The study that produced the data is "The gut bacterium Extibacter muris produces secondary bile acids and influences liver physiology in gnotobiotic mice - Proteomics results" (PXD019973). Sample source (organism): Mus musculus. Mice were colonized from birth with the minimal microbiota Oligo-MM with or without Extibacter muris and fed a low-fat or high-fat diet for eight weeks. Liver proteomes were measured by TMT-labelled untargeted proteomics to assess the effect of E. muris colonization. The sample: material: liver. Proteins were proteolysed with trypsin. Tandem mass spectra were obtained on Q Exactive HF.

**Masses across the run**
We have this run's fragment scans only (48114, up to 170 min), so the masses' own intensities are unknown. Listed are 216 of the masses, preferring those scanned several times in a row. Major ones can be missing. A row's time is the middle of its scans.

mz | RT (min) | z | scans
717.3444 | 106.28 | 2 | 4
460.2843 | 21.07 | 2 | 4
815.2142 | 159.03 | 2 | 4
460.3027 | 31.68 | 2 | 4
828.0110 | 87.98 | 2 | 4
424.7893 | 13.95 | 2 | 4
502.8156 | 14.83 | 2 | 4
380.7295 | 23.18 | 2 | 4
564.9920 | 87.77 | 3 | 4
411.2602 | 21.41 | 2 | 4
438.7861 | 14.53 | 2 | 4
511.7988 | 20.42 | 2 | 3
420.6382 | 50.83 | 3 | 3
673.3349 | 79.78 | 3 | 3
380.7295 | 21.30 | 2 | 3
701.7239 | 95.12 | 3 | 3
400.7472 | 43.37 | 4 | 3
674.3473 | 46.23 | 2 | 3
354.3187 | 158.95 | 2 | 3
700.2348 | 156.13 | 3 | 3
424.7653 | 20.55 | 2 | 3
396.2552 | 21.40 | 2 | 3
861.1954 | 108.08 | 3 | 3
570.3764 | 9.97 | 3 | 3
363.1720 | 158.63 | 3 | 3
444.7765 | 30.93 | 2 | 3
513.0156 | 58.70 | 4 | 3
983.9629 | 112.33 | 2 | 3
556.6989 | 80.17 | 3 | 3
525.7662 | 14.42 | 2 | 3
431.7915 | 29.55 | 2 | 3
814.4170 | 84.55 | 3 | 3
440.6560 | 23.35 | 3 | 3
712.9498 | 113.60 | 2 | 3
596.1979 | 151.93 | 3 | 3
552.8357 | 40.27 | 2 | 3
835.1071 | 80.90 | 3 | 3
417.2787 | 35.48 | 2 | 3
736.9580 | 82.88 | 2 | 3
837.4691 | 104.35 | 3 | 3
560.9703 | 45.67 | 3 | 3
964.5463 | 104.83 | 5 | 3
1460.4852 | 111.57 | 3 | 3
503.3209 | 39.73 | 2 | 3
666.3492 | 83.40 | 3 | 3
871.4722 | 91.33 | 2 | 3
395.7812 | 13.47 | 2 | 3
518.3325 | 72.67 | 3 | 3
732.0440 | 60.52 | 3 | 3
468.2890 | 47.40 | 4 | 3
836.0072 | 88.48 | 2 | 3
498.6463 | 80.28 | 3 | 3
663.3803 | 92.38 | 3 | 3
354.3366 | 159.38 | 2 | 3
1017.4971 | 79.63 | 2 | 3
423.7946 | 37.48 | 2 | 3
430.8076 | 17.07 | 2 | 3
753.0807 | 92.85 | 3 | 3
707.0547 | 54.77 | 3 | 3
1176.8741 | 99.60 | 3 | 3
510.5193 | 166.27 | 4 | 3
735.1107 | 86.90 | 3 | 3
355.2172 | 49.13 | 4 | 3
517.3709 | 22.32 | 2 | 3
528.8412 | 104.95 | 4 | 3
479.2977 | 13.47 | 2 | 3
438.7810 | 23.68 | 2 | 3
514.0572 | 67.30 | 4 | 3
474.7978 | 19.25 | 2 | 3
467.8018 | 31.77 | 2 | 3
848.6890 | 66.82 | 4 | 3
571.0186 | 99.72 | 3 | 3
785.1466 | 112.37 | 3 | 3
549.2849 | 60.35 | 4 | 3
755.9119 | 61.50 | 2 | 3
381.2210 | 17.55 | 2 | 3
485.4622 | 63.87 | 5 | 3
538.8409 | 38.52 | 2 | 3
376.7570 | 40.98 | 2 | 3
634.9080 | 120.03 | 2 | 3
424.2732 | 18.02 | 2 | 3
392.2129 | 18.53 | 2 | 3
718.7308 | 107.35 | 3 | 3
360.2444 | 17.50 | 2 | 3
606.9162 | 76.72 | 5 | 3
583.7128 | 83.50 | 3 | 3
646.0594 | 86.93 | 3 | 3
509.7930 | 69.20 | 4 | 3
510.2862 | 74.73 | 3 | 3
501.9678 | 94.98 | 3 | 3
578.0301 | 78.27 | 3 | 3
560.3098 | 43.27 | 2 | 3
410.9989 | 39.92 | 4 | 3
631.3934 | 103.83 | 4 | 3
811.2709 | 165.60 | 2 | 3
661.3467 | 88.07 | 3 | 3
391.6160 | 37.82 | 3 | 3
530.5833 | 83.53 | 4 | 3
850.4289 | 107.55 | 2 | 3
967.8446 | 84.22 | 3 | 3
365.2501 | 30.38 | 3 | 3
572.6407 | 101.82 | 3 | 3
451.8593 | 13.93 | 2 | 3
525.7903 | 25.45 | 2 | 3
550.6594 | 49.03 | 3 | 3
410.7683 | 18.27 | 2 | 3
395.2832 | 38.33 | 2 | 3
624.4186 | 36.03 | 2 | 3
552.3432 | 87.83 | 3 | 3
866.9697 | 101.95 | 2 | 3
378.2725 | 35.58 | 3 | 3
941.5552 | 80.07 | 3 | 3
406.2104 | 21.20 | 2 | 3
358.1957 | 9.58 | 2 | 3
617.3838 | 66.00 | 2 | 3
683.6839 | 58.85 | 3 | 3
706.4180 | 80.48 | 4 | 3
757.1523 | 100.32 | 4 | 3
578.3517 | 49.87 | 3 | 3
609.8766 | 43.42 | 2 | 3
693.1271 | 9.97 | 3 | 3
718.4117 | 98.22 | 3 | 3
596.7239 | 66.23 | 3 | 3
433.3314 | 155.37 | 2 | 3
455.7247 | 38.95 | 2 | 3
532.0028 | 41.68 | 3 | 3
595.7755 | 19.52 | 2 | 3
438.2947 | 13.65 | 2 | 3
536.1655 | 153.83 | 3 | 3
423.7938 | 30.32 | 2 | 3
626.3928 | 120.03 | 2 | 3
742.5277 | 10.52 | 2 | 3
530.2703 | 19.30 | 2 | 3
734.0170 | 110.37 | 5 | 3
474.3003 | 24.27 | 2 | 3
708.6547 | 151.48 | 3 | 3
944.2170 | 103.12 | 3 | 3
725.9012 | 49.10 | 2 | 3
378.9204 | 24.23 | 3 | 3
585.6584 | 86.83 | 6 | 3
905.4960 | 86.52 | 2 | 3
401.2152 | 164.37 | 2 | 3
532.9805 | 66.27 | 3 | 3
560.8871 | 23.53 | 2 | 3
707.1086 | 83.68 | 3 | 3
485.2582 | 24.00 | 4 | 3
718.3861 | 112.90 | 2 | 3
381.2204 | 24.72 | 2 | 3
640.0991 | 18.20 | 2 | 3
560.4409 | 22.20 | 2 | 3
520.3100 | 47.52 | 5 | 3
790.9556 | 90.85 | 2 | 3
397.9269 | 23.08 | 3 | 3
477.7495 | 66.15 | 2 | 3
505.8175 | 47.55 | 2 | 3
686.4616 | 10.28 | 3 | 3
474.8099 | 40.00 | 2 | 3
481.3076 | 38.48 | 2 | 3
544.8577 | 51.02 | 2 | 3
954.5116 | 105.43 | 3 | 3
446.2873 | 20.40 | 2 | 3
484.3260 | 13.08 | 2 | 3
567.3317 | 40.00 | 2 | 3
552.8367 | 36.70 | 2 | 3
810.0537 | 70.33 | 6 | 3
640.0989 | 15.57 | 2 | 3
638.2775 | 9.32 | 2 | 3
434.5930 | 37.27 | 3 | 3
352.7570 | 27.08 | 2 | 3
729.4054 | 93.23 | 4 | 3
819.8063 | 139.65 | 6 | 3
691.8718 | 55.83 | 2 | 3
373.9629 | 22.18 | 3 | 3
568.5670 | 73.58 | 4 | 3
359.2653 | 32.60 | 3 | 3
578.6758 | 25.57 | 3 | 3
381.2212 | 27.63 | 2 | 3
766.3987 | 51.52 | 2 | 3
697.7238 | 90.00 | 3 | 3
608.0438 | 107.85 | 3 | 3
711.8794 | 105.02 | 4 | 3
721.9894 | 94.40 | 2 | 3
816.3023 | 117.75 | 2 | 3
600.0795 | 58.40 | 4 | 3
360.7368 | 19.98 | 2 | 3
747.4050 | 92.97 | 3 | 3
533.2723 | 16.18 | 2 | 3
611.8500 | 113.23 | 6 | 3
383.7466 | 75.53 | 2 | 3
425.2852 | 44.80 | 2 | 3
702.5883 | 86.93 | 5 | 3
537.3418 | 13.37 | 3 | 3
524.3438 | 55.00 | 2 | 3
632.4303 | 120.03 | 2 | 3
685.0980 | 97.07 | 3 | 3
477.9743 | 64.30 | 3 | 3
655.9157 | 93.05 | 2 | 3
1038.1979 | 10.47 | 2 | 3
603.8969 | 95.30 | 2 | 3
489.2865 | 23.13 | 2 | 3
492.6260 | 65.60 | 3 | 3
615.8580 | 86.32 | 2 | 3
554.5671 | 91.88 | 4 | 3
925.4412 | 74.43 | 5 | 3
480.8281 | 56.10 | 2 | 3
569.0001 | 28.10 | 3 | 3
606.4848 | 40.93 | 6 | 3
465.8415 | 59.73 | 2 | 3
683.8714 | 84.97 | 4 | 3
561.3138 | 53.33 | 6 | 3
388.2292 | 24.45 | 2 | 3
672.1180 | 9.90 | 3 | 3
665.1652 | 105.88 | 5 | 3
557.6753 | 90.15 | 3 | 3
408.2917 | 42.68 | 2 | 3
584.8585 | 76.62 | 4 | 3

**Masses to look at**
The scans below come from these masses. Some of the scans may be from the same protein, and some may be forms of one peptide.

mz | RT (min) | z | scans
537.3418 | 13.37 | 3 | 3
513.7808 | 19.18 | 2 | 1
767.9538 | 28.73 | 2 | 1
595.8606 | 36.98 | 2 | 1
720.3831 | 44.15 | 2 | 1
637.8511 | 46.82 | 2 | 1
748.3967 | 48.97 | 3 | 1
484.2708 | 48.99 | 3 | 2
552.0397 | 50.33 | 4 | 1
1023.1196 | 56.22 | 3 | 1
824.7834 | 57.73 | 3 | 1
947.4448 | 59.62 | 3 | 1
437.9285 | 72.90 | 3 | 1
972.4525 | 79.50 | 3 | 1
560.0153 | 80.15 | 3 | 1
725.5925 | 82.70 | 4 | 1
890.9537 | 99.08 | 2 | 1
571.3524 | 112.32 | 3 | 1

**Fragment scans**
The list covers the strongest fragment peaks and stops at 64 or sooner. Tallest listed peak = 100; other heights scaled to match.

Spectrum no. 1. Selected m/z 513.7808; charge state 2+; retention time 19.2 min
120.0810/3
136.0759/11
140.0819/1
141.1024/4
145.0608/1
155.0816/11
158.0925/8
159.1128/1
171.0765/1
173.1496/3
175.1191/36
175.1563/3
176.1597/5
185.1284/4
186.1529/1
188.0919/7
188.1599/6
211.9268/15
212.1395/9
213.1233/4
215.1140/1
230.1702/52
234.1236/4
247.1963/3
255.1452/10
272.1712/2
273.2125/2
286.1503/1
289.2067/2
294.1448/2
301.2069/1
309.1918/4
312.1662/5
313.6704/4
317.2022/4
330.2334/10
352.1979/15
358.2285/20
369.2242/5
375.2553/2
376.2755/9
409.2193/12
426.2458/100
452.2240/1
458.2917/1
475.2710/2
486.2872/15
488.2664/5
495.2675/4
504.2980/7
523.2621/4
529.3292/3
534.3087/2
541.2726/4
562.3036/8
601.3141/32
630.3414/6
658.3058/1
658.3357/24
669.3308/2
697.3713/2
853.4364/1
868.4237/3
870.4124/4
Plausible peptides:
#1 (tmt)-QQN(deam)GPPR - 0.99
Assigned peaks:
GP internal	155.0816
y(1)-NH3	158.0925
y(1)	175.1191
cleaved tag	230.1702
y(2)-NH3	255.1452
y(2)	272.1712
a(1)	330.2334
y(3)-NH3	352.1979
b(1)	358.2285
y(3)	369.2242
y(4)-NH3	409.2193
y(4)	426.2458
a(2)	458.2917
b(2)	486.2872
y(5)	541.2726
b(3)	601.3141
a(4)	630.3414
b(4)	658.3357
y(6)	669.3308

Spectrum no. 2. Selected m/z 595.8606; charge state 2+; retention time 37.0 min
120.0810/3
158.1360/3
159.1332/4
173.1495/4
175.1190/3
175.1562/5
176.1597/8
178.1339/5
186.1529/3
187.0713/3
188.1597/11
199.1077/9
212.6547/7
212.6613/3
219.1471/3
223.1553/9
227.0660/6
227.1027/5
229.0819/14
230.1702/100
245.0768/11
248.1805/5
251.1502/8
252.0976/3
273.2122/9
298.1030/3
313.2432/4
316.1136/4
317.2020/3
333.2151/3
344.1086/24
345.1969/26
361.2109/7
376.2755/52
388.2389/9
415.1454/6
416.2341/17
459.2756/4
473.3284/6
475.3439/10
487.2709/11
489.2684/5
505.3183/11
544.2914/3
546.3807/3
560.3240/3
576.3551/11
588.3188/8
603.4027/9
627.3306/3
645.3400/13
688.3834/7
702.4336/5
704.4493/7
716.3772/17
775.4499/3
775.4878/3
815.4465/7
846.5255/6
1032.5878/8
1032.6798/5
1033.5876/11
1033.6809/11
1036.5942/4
Plausible peptides:
#1 (tmt)-DAATGAVK(tmt) - 0.99
Assigned peaks:
cleaved tag	230.1702
a(1)	317.2020
b(1)	345.1969
y(1)	376.2755
a(2)	388.2389
b(2)	416.2341
a(3)	459.2756
y(2)	475.3439
b(3)	487.2709
y(3)	546.3807
a(4)	560.3240
b(4)	588.3188
y(4)	603.4027
b(5)-H2O	627.3306
b(5)	645.3400
a(6)	688.3834
y(5)	704.4493
b(6)	716.3772
y(6)	775.4878
b(7)	815.4465
y(7)	846.5255

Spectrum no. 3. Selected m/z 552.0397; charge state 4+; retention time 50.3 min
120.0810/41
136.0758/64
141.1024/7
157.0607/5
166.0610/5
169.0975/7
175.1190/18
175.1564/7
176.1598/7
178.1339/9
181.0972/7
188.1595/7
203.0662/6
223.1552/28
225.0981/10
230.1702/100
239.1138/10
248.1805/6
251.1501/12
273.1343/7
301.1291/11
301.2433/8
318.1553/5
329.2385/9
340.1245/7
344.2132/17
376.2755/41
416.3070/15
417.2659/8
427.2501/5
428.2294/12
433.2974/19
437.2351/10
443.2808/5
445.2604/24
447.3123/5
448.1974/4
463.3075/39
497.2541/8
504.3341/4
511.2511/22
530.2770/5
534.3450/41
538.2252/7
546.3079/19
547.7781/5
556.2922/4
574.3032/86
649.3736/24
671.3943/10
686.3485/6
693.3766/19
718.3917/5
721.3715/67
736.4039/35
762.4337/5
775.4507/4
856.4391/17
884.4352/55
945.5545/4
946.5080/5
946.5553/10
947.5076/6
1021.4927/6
Plausible peptides:
#1 (tmt)-NTEFYHIPTHSDASK(tmt) - 0.99
Assigned peaks:
F immonium	120.0810
Y immonium	136.0758
SD internal	203.0662
y(2)-H2O++	223.1552
HS internal	225.0981
cleaved tag	230.1702
TH internal	239.1138
HI internal	251.1501
YH-CO internal	273.1343
YH internal	301.1291
HSD internal	340.1245
b(1)	344.2132
y(1)	376.2755
a(2)	417.2659
b(2)-H2O	427.2501
b(2)-NH3	428.2294
y(6)++	437.2351
b(2)	445.2604
FYH internal	448.1974
y(2)	463.3075
b(6)++	511.2511
y(3)	534.3450
PTHSD internal	538.2252
a(3)	546.3079
prec-NH3++++	547.7781
b(3)-H2O	556.2922
b(3)	574.3032
y(4)	649.3736
a(4)	693.3766
y(5)-H2O	718.3917
b(4)	721.3715
y(5)	736.4039
y(6)-NH3	856.4391
b(5)	884.4352
b(6)	1021.4927

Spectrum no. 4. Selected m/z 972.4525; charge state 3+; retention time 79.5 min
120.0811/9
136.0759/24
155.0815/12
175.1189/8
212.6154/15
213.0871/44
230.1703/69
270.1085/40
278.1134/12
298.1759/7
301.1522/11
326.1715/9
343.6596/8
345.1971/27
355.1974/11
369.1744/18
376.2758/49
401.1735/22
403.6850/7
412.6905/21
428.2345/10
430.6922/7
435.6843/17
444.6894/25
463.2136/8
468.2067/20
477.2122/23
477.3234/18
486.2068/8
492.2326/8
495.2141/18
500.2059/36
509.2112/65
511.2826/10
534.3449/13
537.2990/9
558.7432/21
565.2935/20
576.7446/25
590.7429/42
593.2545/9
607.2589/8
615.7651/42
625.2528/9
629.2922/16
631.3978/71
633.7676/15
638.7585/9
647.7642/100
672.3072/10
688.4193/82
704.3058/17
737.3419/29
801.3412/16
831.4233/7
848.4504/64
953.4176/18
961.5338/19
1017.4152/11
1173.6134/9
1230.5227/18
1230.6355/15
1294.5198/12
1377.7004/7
Plausible peptides:
#1 (tmt)-DM(ox)HGDSEYNIMFGPDIC(cam)GPGTK(tmt) - 0.99
Assigned peaks:
F immonium	120.0811
Y immonium	136.0759
GP internal	155.0815
PD internal	213.0871
cleaved tag	230.1703
GPD internal	270.1085
YN internal	278.1134
PDI internal	326.1715
b(4)++	343.6596
b(1)	345.1971
y(1)	376.2758
b(5)++	401.1735
b(2)-CH4SO	428.2345
b(6)-H2O++	435.6843
b(6)++	444.6894
y(2)	477.3234
b(2)	492.2326
b(7)-H2O++	500.2059
b(7)++	509.2112
y(3)	534.3449
b(3)-CH4SO	565.2935
b(8)++	590.7429
b(3)	629.2922
y(4)	631.3978
b(9)-H2O++	638.7585
b(9)++	647.7642
y(5)	688.4193
b(10)++	704.3058
b(5)-CH4SO	737.3419
b(5)	801.3412
y(6)-NH3	831.4233
y(6)	848.4504
b(7)-CH4SO	953.4176
y(7)	961.5338
b(7)	1017.4152
y(9)	1173.6134
b(9)-CH4SO	1230.5227
y(10)	1230.6355
b(9)	1294.5198
y(11)	1377.7004

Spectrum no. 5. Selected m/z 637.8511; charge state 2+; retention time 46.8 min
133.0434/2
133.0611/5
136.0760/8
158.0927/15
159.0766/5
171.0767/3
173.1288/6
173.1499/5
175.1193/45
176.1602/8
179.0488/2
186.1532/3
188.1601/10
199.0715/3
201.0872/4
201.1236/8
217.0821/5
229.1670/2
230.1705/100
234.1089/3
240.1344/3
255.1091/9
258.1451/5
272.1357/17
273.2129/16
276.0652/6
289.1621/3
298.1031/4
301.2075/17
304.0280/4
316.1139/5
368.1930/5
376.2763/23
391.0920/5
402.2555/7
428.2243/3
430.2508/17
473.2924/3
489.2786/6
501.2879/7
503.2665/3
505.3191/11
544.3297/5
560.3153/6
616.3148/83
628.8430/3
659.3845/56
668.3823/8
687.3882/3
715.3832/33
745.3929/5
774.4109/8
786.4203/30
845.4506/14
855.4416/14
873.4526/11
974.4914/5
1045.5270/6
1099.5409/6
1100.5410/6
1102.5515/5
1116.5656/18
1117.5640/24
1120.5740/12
Plausible peptides:
#1 (tmt)-AEADVASLNR - 0.99
Assigned peaks:
y(1)-NH3	158.0927
AS internal	159.0766
SL-CO internal	173.1288
y(1)	175.1193
EA internal	201.0872
SL internal	201.1236
cleaved tag	230.1705
VAS-H2O internal	240.1344
VAS internal	258.1451
y(2)-NH3	272.1357
a(1)	273.2129
y(2)	289.1621
EAD-H2O internal	298.1031
b(1)	301.2075
EAD internal	316.1139
a(2)	402.2555
b(2)	430.2508
a(3)	473.2924
y(4)	489.2786
b(3)	501.2879
y(5)	560.3153
b(4)	616.3148
prec-H2O++	628.8430
y(6)	659.3845
a(5)	687.3882
b(5)	715.3832
y(7)	774.4109
b(6)	786.4203
y(8)	845.4506
b(7)-H2O	855.4416
b(7)	873.4526
y(9)	974.4914

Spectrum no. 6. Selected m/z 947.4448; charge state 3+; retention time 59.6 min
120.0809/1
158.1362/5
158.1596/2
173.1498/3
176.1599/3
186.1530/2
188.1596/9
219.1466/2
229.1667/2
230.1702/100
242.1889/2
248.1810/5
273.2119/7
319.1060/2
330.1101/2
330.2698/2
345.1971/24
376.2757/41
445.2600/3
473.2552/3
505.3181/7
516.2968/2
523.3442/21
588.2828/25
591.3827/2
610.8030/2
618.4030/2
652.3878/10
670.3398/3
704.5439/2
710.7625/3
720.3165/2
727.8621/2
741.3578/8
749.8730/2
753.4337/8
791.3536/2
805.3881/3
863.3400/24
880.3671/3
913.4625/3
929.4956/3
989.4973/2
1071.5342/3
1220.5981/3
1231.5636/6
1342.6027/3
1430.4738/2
Plausible peptides:
#1 (tmt)-DQDC(cam)DK(tmt)FNQC(cam)GTC(cam)TEFK(tmt) - 0.99
Assigned peaks:
F immonium	120.0809
cleaved tag	230.1702
C(cam)GT internal	319.1060
b(1)	345.1971
y(1)	376.2757
a(2)	445.2600
b(2)	473.2552
y(2)	523.3442
b(3)	588.2828
b(6)++	610.8030
y(3)	652.3878
b(8)++	741.3578
y(4)	753.4337
b(9)++	805.3881
b(5)	863.3400
y(5)	913.4625
y(12)++	989.4973
y(7)	1071.5342
b(6)	1220.5981
y(8)	1231.5636
y(9)-NH3	1342.6027

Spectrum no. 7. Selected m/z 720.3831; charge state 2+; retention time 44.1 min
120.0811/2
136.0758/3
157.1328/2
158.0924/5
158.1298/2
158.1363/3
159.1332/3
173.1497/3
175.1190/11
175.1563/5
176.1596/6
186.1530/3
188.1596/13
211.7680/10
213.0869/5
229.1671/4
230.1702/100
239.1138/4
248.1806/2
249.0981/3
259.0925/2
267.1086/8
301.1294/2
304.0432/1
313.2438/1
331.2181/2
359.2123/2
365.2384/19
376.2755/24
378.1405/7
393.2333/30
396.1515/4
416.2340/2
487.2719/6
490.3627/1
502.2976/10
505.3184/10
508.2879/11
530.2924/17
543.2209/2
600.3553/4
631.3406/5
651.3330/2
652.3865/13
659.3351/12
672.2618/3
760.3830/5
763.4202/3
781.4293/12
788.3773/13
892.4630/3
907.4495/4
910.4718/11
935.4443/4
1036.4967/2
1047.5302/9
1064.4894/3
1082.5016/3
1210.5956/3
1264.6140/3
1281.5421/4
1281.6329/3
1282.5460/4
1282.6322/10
Plausible peptides:
#1 (tmt)-YHEEFEK(tmt) - 0.99
Assigned peaks:
F immonium	120.0811
Y immonium	136.0758
cleaved tag	230.1702
HE-CO internal	239.1138
HE-H2O internal	249.0981
EE internal	259.0925
HE internal	267.1086
a(1)	365.2384
y(1)	376.2755
HEE-H2O internal	378.1405
b(1)	393.2333
HEE internal	396.1515
a(2)	502.2976
y(2)	505.3184
b(2)	530.2924
HEEF internal	543.2209
a(3)	631.3406
y(3)	652.3865
b(3)	659.3351
a(4)	760.3830
y(4)-H2O	763.4202
y(4)	781.4293
b(4)	788.3773
y(5)-H2O	892.4630
a(5)	907.4495
y(5)	910.4718
b(5)	935.4443
a(6)	1036.4967
y(6)	1047.5302
b(6)	1064.4894

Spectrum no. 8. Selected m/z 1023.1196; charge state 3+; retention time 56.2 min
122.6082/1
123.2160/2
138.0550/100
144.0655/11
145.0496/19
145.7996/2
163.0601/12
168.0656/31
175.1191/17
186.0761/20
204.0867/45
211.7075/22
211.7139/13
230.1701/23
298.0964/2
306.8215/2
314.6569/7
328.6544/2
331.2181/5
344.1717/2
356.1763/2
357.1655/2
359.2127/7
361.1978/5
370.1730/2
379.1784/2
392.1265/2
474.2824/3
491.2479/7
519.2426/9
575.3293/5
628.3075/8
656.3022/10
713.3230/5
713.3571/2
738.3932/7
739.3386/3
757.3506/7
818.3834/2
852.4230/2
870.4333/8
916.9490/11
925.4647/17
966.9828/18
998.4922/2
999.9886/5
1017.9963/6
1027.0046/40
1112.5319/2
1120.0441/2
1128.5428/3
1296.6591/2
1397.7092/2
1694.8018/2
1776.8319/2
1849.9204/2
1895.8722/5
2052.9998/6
Plausible peptides:
#1 (tmt)-EC(cam)HTIQN(HexNAc2Hex5)YTLWR with an M+1 precursor - 0.90
Assigned peaks:
ox HexNAc fragment	138.0550
ox HexNAc fragment	144.0655
ox HexNAc-2H2O	168.0656
y(1)	175.1191
ox HexNAc-H2O	186.0761
ox HexNAc	204.0867
cleaved tag	230.1701
C(cam)H internal	298.0964
b(3)++	328.6544
a(1)	331.2181
y(2)-NH3	344.1717
b(1)	359.2127
y(2)	361.1978
b(4)-H2O++	370.1730
b(4)++	379.1784
y(3)	474.2824
a(2)	491.2479
b(2)	519.2426
y(4)	575.3293
a(3)	628.3075
b(3)	656.3022
y(5)	738.3932
b(4)-H2O	739.3386
b(4)	757.3506
b(5)	870.4333
Y0++	925.4647
b(6)	998.4922
Y1++	1027.0046
b(7)	1112.5319
Y2++	1128.5428
Y0	1849.9204
Y1	2052.9998

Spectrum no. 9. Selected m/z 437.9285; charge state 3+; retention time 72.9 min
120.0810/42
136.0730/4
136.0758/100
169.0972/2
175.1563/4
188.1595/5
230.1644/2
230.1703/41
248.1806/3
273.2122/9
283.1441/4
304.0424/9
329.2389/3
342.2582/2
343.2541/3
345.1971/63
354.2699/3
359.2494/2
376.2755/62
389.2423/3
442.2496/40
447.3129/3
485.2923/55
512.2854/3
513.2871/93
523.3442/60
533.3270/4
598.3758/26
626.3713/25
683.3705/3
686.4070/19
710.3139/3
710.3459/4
Plausible peptides:
#1 (tmt)-DPAIYFK(tmt) - 0.99
Assigned peaks:
F immonium	120.0810
Y immonium	136.0758
PA internal	169.0972
cleaved tag	230.1703
b(1)	345.1971
y(1)-NH3	359.2494
y(1)	376.2755
b(2)	442.2496
a(3)	485.2923
b(3)	513.2871
y(2)	523.3442
a(4)	598.3758
b(4)	626.3713
y(3)	686.4070

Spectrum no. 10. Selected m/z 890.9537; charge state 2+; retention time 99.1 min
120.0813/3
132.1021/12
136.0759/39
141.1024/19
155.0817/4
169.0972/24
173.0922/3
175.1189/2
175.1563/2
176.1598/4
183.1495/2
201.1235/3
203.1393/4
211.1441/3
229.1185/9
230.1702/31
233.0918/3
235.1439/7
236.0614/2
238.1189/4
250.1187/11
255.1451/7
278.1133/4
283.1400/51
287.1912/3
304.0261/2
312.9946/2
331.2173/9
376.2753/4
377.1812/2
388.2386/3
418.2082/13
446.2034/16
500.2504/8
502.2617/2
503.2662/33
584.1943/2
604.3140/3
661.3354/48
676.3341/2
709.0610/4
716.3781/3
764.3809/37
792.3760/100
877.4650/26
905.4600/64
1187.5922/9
Plausible peptides:
#1 (tmt)-TGDTGMLPANYVEAI - 0.99
Assigned peaks:
y(1)	132.1021
Y immonium	136.0759
PA-CO internal	141.1024
PA internal	169.0972
LP-CO internal	183.1495
VE-CO internal	201.1235
y(2)	203.1393
LP internal	211.1441
VE internal	229.1185
cleaved tag	230.1702
NY-CO internal	250.1187
NY internal	278.1133
PAN internal	283.1400
b(1)	331.2173
NYV internal	377.1812
b(2)	388.2386
PANY internal	446.2034
b(3)	503.2662
b(4)	604.3140
b(5)	661.3354
a(6)	764.3809
b(6)	792.3760
a(7)	877.4650
b(7)	905.4600
b(10)	1187.5922

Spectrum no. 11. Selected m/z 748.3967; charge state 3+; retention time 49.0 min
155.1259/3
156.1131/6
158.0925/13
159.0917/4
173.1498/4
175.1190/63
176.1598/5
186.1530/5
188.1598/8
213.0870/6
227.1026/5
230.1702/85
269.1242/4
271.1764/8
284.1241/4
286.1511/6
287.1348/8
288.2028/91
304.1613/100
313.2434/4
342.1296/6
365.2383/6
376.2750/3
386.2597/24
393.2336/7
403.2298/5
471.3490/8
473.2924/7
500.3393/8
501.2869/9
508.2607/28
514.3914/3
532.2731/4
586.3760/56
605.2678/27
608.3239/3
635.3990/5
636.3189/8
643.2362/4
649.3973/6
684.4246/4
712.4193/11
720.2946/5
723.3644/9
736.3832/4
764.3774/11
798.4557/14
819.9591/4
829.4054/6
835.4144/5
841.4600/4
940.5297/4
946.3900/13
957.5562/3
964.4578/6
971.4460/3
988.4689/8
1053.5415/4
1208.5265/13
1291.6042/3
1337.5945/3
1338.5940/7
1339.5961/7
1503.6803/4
Plausible peptides:
#1 IK(tmt)DPDAAK(tmt)PEDWDER - 0.99
Assigned peaks:
y(1)-NH3	158.0925
W immonium	159.0917
y(1)	175.1190
DP internal	213.0870
PE internal	227.1026
cleaved tag	230.1702
PDA internal	284.1241
y(2)-H2O	286.1511
y(2)-NH3	287.1348
y(2)	304.1613
PED internal	342.1296
b(2)	471.3490
K(tmt)D internal	473.2924
AAK(tmt) internal	500.3393
b(3)	586.3760
y(4)	605.2678
PEDWD internal	643.2362
b(8)++	649.3973
PDAAK(tmt) internal	712.4193
y(5)	720.2946
y(10)++	723.3644
b(5)	798.4557
b(11)++	819.9591
y(12)++	829.4054
b(7)	940.5297
y(7)	946.3900

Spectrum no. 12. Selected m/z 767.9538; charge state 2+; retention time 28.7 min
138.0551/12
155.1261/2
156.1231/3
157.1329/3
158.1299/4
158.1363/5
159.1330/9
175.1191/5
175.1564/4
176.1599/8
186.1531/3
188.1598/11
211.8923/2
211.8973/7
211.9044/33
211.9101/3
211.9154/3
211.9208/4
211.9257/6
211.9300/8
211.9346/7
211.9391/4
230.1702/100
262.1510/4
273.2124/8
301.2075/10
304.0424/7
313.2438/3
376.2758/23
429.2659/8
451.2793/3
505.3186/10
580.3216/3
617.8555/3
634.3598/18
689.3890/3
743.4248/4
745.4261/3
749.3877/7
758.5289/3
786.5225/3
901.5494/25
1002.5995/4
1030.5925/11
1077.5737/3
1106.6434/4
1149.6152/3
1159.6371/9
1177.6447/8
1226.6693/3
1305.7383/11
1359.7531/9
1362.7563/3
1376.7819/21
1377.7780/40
Plausible peptides:
#1 (tmt)-AQK(tmt)DEEK(tmt) - 0.99
Assigned peaks:
cleaved tag	230.1702
a(1)	273.2124
b(1)	301.2075
y(1)	376.2758
b(2)	429.2659
b(4)++	451.2793
y(2)	505.3186
b(6)++	580.3216
y(6)++	617.8555
y(3)	634.3598
y(4)	749.3877
a(3)	758.5289
b(3)	786.5225
b(4)	901.5494
a(5)	1002.5995
b(5)	1030.5925
y(5)	1106.6434
b(6)	1159.6371

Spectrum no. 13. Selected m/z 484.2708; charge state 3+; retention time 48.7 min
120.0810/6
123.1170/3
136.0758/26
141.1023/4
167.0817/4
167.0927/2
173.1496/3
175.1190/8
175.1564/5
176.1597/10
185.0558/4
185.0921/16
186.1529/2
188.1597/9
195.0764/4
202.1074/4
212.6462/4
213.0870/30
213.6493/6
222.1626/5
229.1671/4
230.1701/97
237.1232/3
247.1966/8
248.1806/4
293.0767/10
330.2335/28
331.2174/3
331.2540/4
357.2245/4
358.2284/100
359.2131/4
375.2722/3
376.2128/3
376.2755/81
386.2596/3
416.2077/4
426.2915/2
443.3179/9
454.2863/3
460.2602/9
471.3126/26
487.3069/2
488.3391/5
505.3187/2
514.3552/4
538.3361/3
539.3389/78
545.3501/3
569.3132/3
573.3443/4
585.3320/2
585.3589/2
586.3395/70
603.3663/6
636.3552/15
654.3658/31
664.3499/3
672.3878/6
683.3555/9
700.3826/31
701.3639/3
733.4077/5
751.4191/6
Plausible peptides:
#1 (tmt)-QIDNPDYK(tmt) - 0.99
Assigned peaks:
Y immonium	136.0758
PD-CO internal	185.0921
PD internal	213.0870
cleaved tag	230.1701
a(1)	330.2335
b(1)	358.2284
y(4)++	376.2128
y(1)	376.2755
a(2)	443.3179
b(2)-NH3	454.2863
b(2)	471.3126
y(2)	539.3389
b(3)-NH3	569.3132
b(3)	586.3395
y(3)-H2O	636.3552
y(3)	654.3658
a(4)	672.3878
b(4)-NH3	683.3555
b(4)	700.3826
y(4)-H2O	733.4077
y(4)	751.4191

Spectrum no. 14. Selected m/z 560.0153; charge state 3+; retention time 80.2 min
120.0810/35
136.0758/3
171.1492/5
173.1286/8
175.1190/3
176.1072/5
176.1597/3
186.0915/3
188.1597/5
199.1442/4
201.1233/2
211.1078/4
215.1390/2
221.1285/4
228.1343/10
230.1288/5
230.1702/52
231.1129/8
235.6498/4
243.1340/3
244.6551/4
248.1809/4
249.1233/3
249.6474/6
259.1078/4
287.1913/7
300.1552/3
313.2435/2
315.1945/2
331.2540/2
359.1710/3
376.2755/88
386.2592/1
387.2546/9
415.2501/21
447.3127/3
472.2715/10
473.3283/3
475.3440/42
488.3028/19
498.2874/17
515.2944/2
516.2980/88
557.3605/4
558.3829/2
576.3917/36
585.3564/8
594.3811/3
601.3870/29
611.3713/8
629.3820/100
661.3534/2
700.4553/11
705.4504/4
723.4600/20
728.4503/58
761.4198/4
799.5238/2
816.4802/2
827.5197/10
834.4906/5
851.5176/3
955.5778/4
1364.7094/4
Plausible peptides:
#1 (tmt)-GQTLVVQFTVK(tmt) - 0.99
Assigned peaks:
F immonium	120.0810
VV-CO internal	171.1492
TV-CO internal	173.1286
VV internal	199.1442
TV internal	201.1233
TL internal	215.1390
FT-CO internal	221.1285
VQ internal	228.1343
cleaved tag	230.1702
FT-H2O internal	231.1129
FT internal	249.1233
b(1)	287.1913
y(1)	376.2755
a(2)	387.2546
b(2)	415.2501
y(2)	475.3440
a(3)	488.3028
b(3)-H2O	498.2874
b(3)	516.2980
y(3)-H2O	558.3829
y(3)	576.3917
a(4)	601.3870
b(4)-H2O	611.3713
b(4)	629.3820
a(5)	700.4553
y(4)-H2O	705.4504
y(4)	723.4600
b(5)	728.4503
a(6)	799.5238
b(6)	827.5197
y(5)-NH3	834.4906
y(5)	851.5176
b(7)	955.5778

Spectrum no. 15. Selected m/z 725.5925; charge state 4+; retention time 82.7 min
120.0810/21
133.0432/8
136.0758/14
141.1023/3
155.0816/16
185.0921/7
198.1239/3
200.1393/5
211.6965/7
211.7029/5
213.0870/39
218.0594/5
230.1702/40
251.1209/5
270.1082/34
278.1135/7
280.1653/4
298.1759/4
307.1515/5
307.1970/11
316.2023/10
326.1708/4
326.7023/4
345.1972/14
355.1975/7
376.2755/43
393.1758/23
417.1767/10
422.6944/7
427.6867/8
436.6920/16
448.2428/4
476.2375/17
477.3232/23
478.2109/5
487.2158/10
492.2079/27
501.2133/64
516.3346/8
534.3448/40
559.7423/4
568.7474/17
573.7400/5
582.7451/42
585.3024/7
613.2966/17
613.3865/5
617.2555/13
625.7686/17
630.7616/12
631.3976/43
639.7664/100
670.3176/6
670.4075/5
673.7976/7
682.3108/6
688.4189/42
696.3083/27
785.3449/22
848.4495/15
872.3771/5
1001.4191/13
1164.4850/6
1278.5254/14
Relative to scan 4, the neutral mass is about 15.99 Da lighter. The peaks in common include that scan's b(1), y(1), y(2), y(3), y(4), y(5) and y(6). Moved by the same mass, divided by the ion's charge: scan 4's b(2) to 476.2375, b(3) to 613.2966, b(5) to 785.3449, b(5)++ to 393.1758, b(6)++ to 436.6920.
Plausible peptides:
#1 (tmt)-DMHGDSEYNIMFGPDIC(cam)GPGTK(tmt) - 0.99
Assigned peaks:
F immonium	120.0810
C(cam) immonium	133.0432
Y immonium	136.0758
GP internal	155.0816
PD-CO internal	185.0921
PD internal	213.0870
C(cam)G internal	218.0594
cleaved tag	230.1702
GPD internal	270.1082
YN internal	278.1135
b(3)++	307.1515
y(4)-H2O++	307.1970
y(4)++	316.2023
PDI internal	326.1708
b(1)	345.1972
y(1)	376.2755
b(5)++	393.1758
FGPD internal	417.1767
b(6)-H2O++	427.6867
b(6)++	436.6920
a(2)	448.2428
b(2)	476.2375
y(2)	477.3232
b(7)-H2O++	492.2079
b(7)++	501.2133
y(3)-H2O	516.3346
y(3)	534.3448
b(8)-H2O++	573.7400
b(8)++	582.7451
a(3)	585.3024
b(3)	613.2966
y(4)-H2O	613.3865
b(9)-H2O++	630.7616
y(4)	631.3976
b(9)++	639.7664
b(4)	670.3176
y(5)-H2O	670.4075
y(5)	688.4189
b(10)++	696.3083
b(5)	785.3449
y(6)	848.4495
b(6)	872.3771
b(7)	1001.4191
b(8)	1164.4850
b(9)	1278.5254

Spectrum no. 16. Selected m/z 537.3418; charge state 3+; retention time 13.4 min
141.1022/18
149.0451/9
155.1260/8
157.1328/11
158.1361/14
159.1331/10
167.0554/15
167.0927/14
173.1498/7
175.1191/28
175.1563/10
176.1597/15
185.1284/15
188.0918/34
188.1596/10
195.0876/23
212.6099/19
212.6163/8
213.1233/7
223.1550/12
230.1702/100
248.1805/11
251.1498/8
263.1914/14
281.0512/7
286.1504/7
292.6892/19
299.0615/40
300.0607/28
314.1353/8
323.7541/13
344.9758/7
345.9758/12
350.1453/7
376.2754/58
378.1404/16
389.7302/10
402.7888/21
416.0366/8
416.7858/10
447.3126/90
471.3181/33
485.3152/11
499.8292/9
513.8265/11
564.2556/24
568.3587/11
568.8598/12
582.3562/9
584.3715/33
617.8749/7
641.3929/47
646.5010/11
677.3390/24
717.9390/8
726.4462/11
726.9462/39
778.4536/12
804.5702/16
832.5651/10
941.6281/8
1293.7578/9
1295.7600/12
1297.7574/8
Plausible peptides: no reliable match

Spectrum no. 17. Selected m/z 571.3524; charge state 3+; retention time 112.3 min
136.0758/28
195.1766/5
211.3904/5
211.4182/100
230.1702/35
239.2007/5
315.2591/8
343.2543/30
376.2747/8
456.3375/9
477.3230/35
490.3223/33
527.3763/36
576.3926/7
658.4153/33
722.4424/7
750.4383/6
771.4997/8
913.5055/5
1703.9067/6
Plausible peptides:
#1 (tmt)-LLAMLTTYVTK(tmt) - 0.99
Assigned peaks:
Y immonium	136.0758
cleaved tag	230.1702
a(1)	315.2591
b(1)	343.2543
y(1)	376.2747
b(2)	456.3375
y(2)	477.3230
b(3)	527.3763
y(3)	576.3926
b(4)	658.4153
b(5)	771.4997

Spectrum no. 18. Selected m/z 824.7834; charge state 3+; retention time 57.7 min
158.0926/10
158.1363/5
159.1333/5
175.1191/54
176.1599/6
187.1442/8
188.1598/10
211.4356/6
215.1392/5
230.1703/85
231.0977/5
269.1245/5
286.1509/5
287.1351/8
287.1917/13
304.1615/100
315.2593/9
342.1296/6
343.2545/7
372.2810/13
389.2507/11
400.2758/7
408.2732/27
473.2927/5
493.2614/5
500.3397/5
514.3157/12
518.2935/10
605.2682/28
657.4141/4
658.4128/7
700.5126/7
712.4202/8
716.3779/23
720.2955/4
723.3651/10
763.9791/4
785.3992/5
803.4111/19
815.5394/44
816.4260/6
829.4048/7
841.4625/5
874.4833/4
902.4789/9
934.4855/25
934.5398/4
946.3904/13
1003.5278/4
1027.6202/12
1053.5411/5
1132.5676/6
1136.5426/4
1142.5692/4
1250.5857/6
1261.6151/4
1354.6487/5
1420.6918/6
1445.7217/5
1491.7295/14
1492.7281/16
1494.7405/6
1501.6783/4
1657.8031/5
Against scan 11, this peptide measures about 229.16 Da heavier. The peaks in common include scan 11's y(1), y(2), y(4), y(5), y(7), y(10)++ and y(12)++. Shifted by that mass, divided by the ion's charge: that scan's b(2) to 700.5126, b(3) to 815.5394, b(5) to 1027.6202, b(8)++ to 763.9791, b(11)++ to 934.5398.
Plausible peptides:
#1 (tmt)-IK(tmt)DPDAAK(tmt)PEDWDER - 0.99
Assigned peaks:
y(1)-NH3	158.0926
y(1)	175.1191
cleaved tag	230.1703
y(2)-H2O	286.1509
y(2)-NH3	287.1351
y(2)	304.1615
a(1)	315.2593
PED internal	342.1296
b(1)	343.2545
b(3)++	408.2732
K(tmt)D internal	473.2927
AAK(tmt) internal	500.3397
b(5)++	514.3157
y(4)	605.2682
b(2)	700.5126
PDAAK(tmt) internal	712.4202
y(5)	720.2955
y(10)++	723.3651
b(8)++	763.9791
b(3)	815.5394
y(12)++	829.4048
b(11)++	934.5398
y(7)	946.3904
b(5)	1027.6202
y(10)	1445.7217
y(12)	1657.8031
Likely also present: (tmt)-GLNSDSVTEETLR [z=2] - y(3) 389.2507, b(2) 400.2758, y(4) 518.2935, b(5) 716.3779, b(6) 803.4111, b(7) 902.4789, y(8) 934.4855, b(8) 1003.5278, b(9) 1132.5676, y(10) 1136.5426, y(11) 1250.5857, b(10) 1261.6151

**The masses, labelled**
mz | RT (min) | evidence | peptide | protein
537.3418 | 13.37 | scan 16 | no label | -
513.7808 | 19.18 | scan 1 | (tmt)-QQN(deam)GPPR | Pdlim5
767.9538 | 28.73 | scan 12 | (tmt)-AQK(tmt)DEEK(tmt) | Tpm1
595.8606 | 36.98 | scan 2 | (tmt)-DAATGAVK(tmt) | Acadvl
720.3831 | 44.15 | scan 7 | (tmt)-YHEEFEK(tmt) | Lasp1
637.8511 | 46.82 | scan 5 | (tmt)-AEADVASLNR | Tpm1 (or a close relative)
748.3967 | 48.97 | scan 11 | IK(tmt)DPDAAK(tmt)PEDWDER | Calr
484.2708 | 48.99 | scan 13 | (tmt)-QIDNPDYK(tmt) | Calr
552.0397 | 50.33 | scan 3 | (tmt)-NTEFYHIPTHSDASK(tmt) | Pdlim5
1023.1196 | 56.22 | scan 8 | (tmt)-EC(cam)HTIQN(HexNAc2Hex5)YTLWR with an M+1 precursor | Ctsz
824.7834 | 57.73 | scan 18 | (tmt)-IK(tmt)DPDAAK(tmt)PEDWDER | Calr
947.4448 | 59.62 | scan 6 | (tmt)-DQDC(cam)DK(tmt)FNQC(cam)GTC(cam)TEFK(tmt) | Ctsz
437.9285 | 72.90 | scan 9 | (tmt)-DPAIYFK(tmt) | Calr
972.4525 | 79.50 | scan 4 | (tmt)-DM(ox)HGDSEYNIMFGPDIC(cam)GPGTK(tmt) | Calr
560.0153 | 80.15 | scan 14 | (tmt)-GQTLVVQFTVK(tmt) | Calr
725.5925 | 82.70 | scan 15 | (tmt)-DMHGDSEYNIMFGPDIC(cam)GPGTK(tmt) | Calr
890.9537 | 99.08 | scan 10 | (tmt)-TGDTGMLPANYVEAI | Lasp1
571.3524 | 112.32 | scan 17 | (tmt)-LLAMLTTYVTK(tmt) | Protein C19orf12 homolog (Q8WUR0)

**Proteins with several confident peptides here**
- Scans 1 and 3: 2 peptides of PDZ and LIM domain protein 5 (Pdlim5, Q8CI51). These scans cover residues 234-240 and 247-261 of its 591 residues.
- Scans 4, 9, 11, 13, 14, 15 and 18: 5 peptides of Calreticulin (Calr, P14211). These scans cover residues 18-24, 88-98, 121-142, 208-222 and 279-286 of its 416 residues.
- Scans 5 and 12: 2 peptides of Tropomyosin alpha-1 chain (Tpm1, P58771). These scans cover residues 81-90 and 134-140 of its 284 residues. 1 of the peptides could also come from a close relative.
- Scans 6 and 8: 2 peptides of Cathepsin Z (Ctsz, Q9WUU7). These scans cover residues 163-191 of its 306 residues.
- Scans 7 and 10: 2 peptides of LIM and SH3 domain protein 1 (Lasp1, Q61792). These scans cover residues 122-128 and 249-263 of its 263 residues.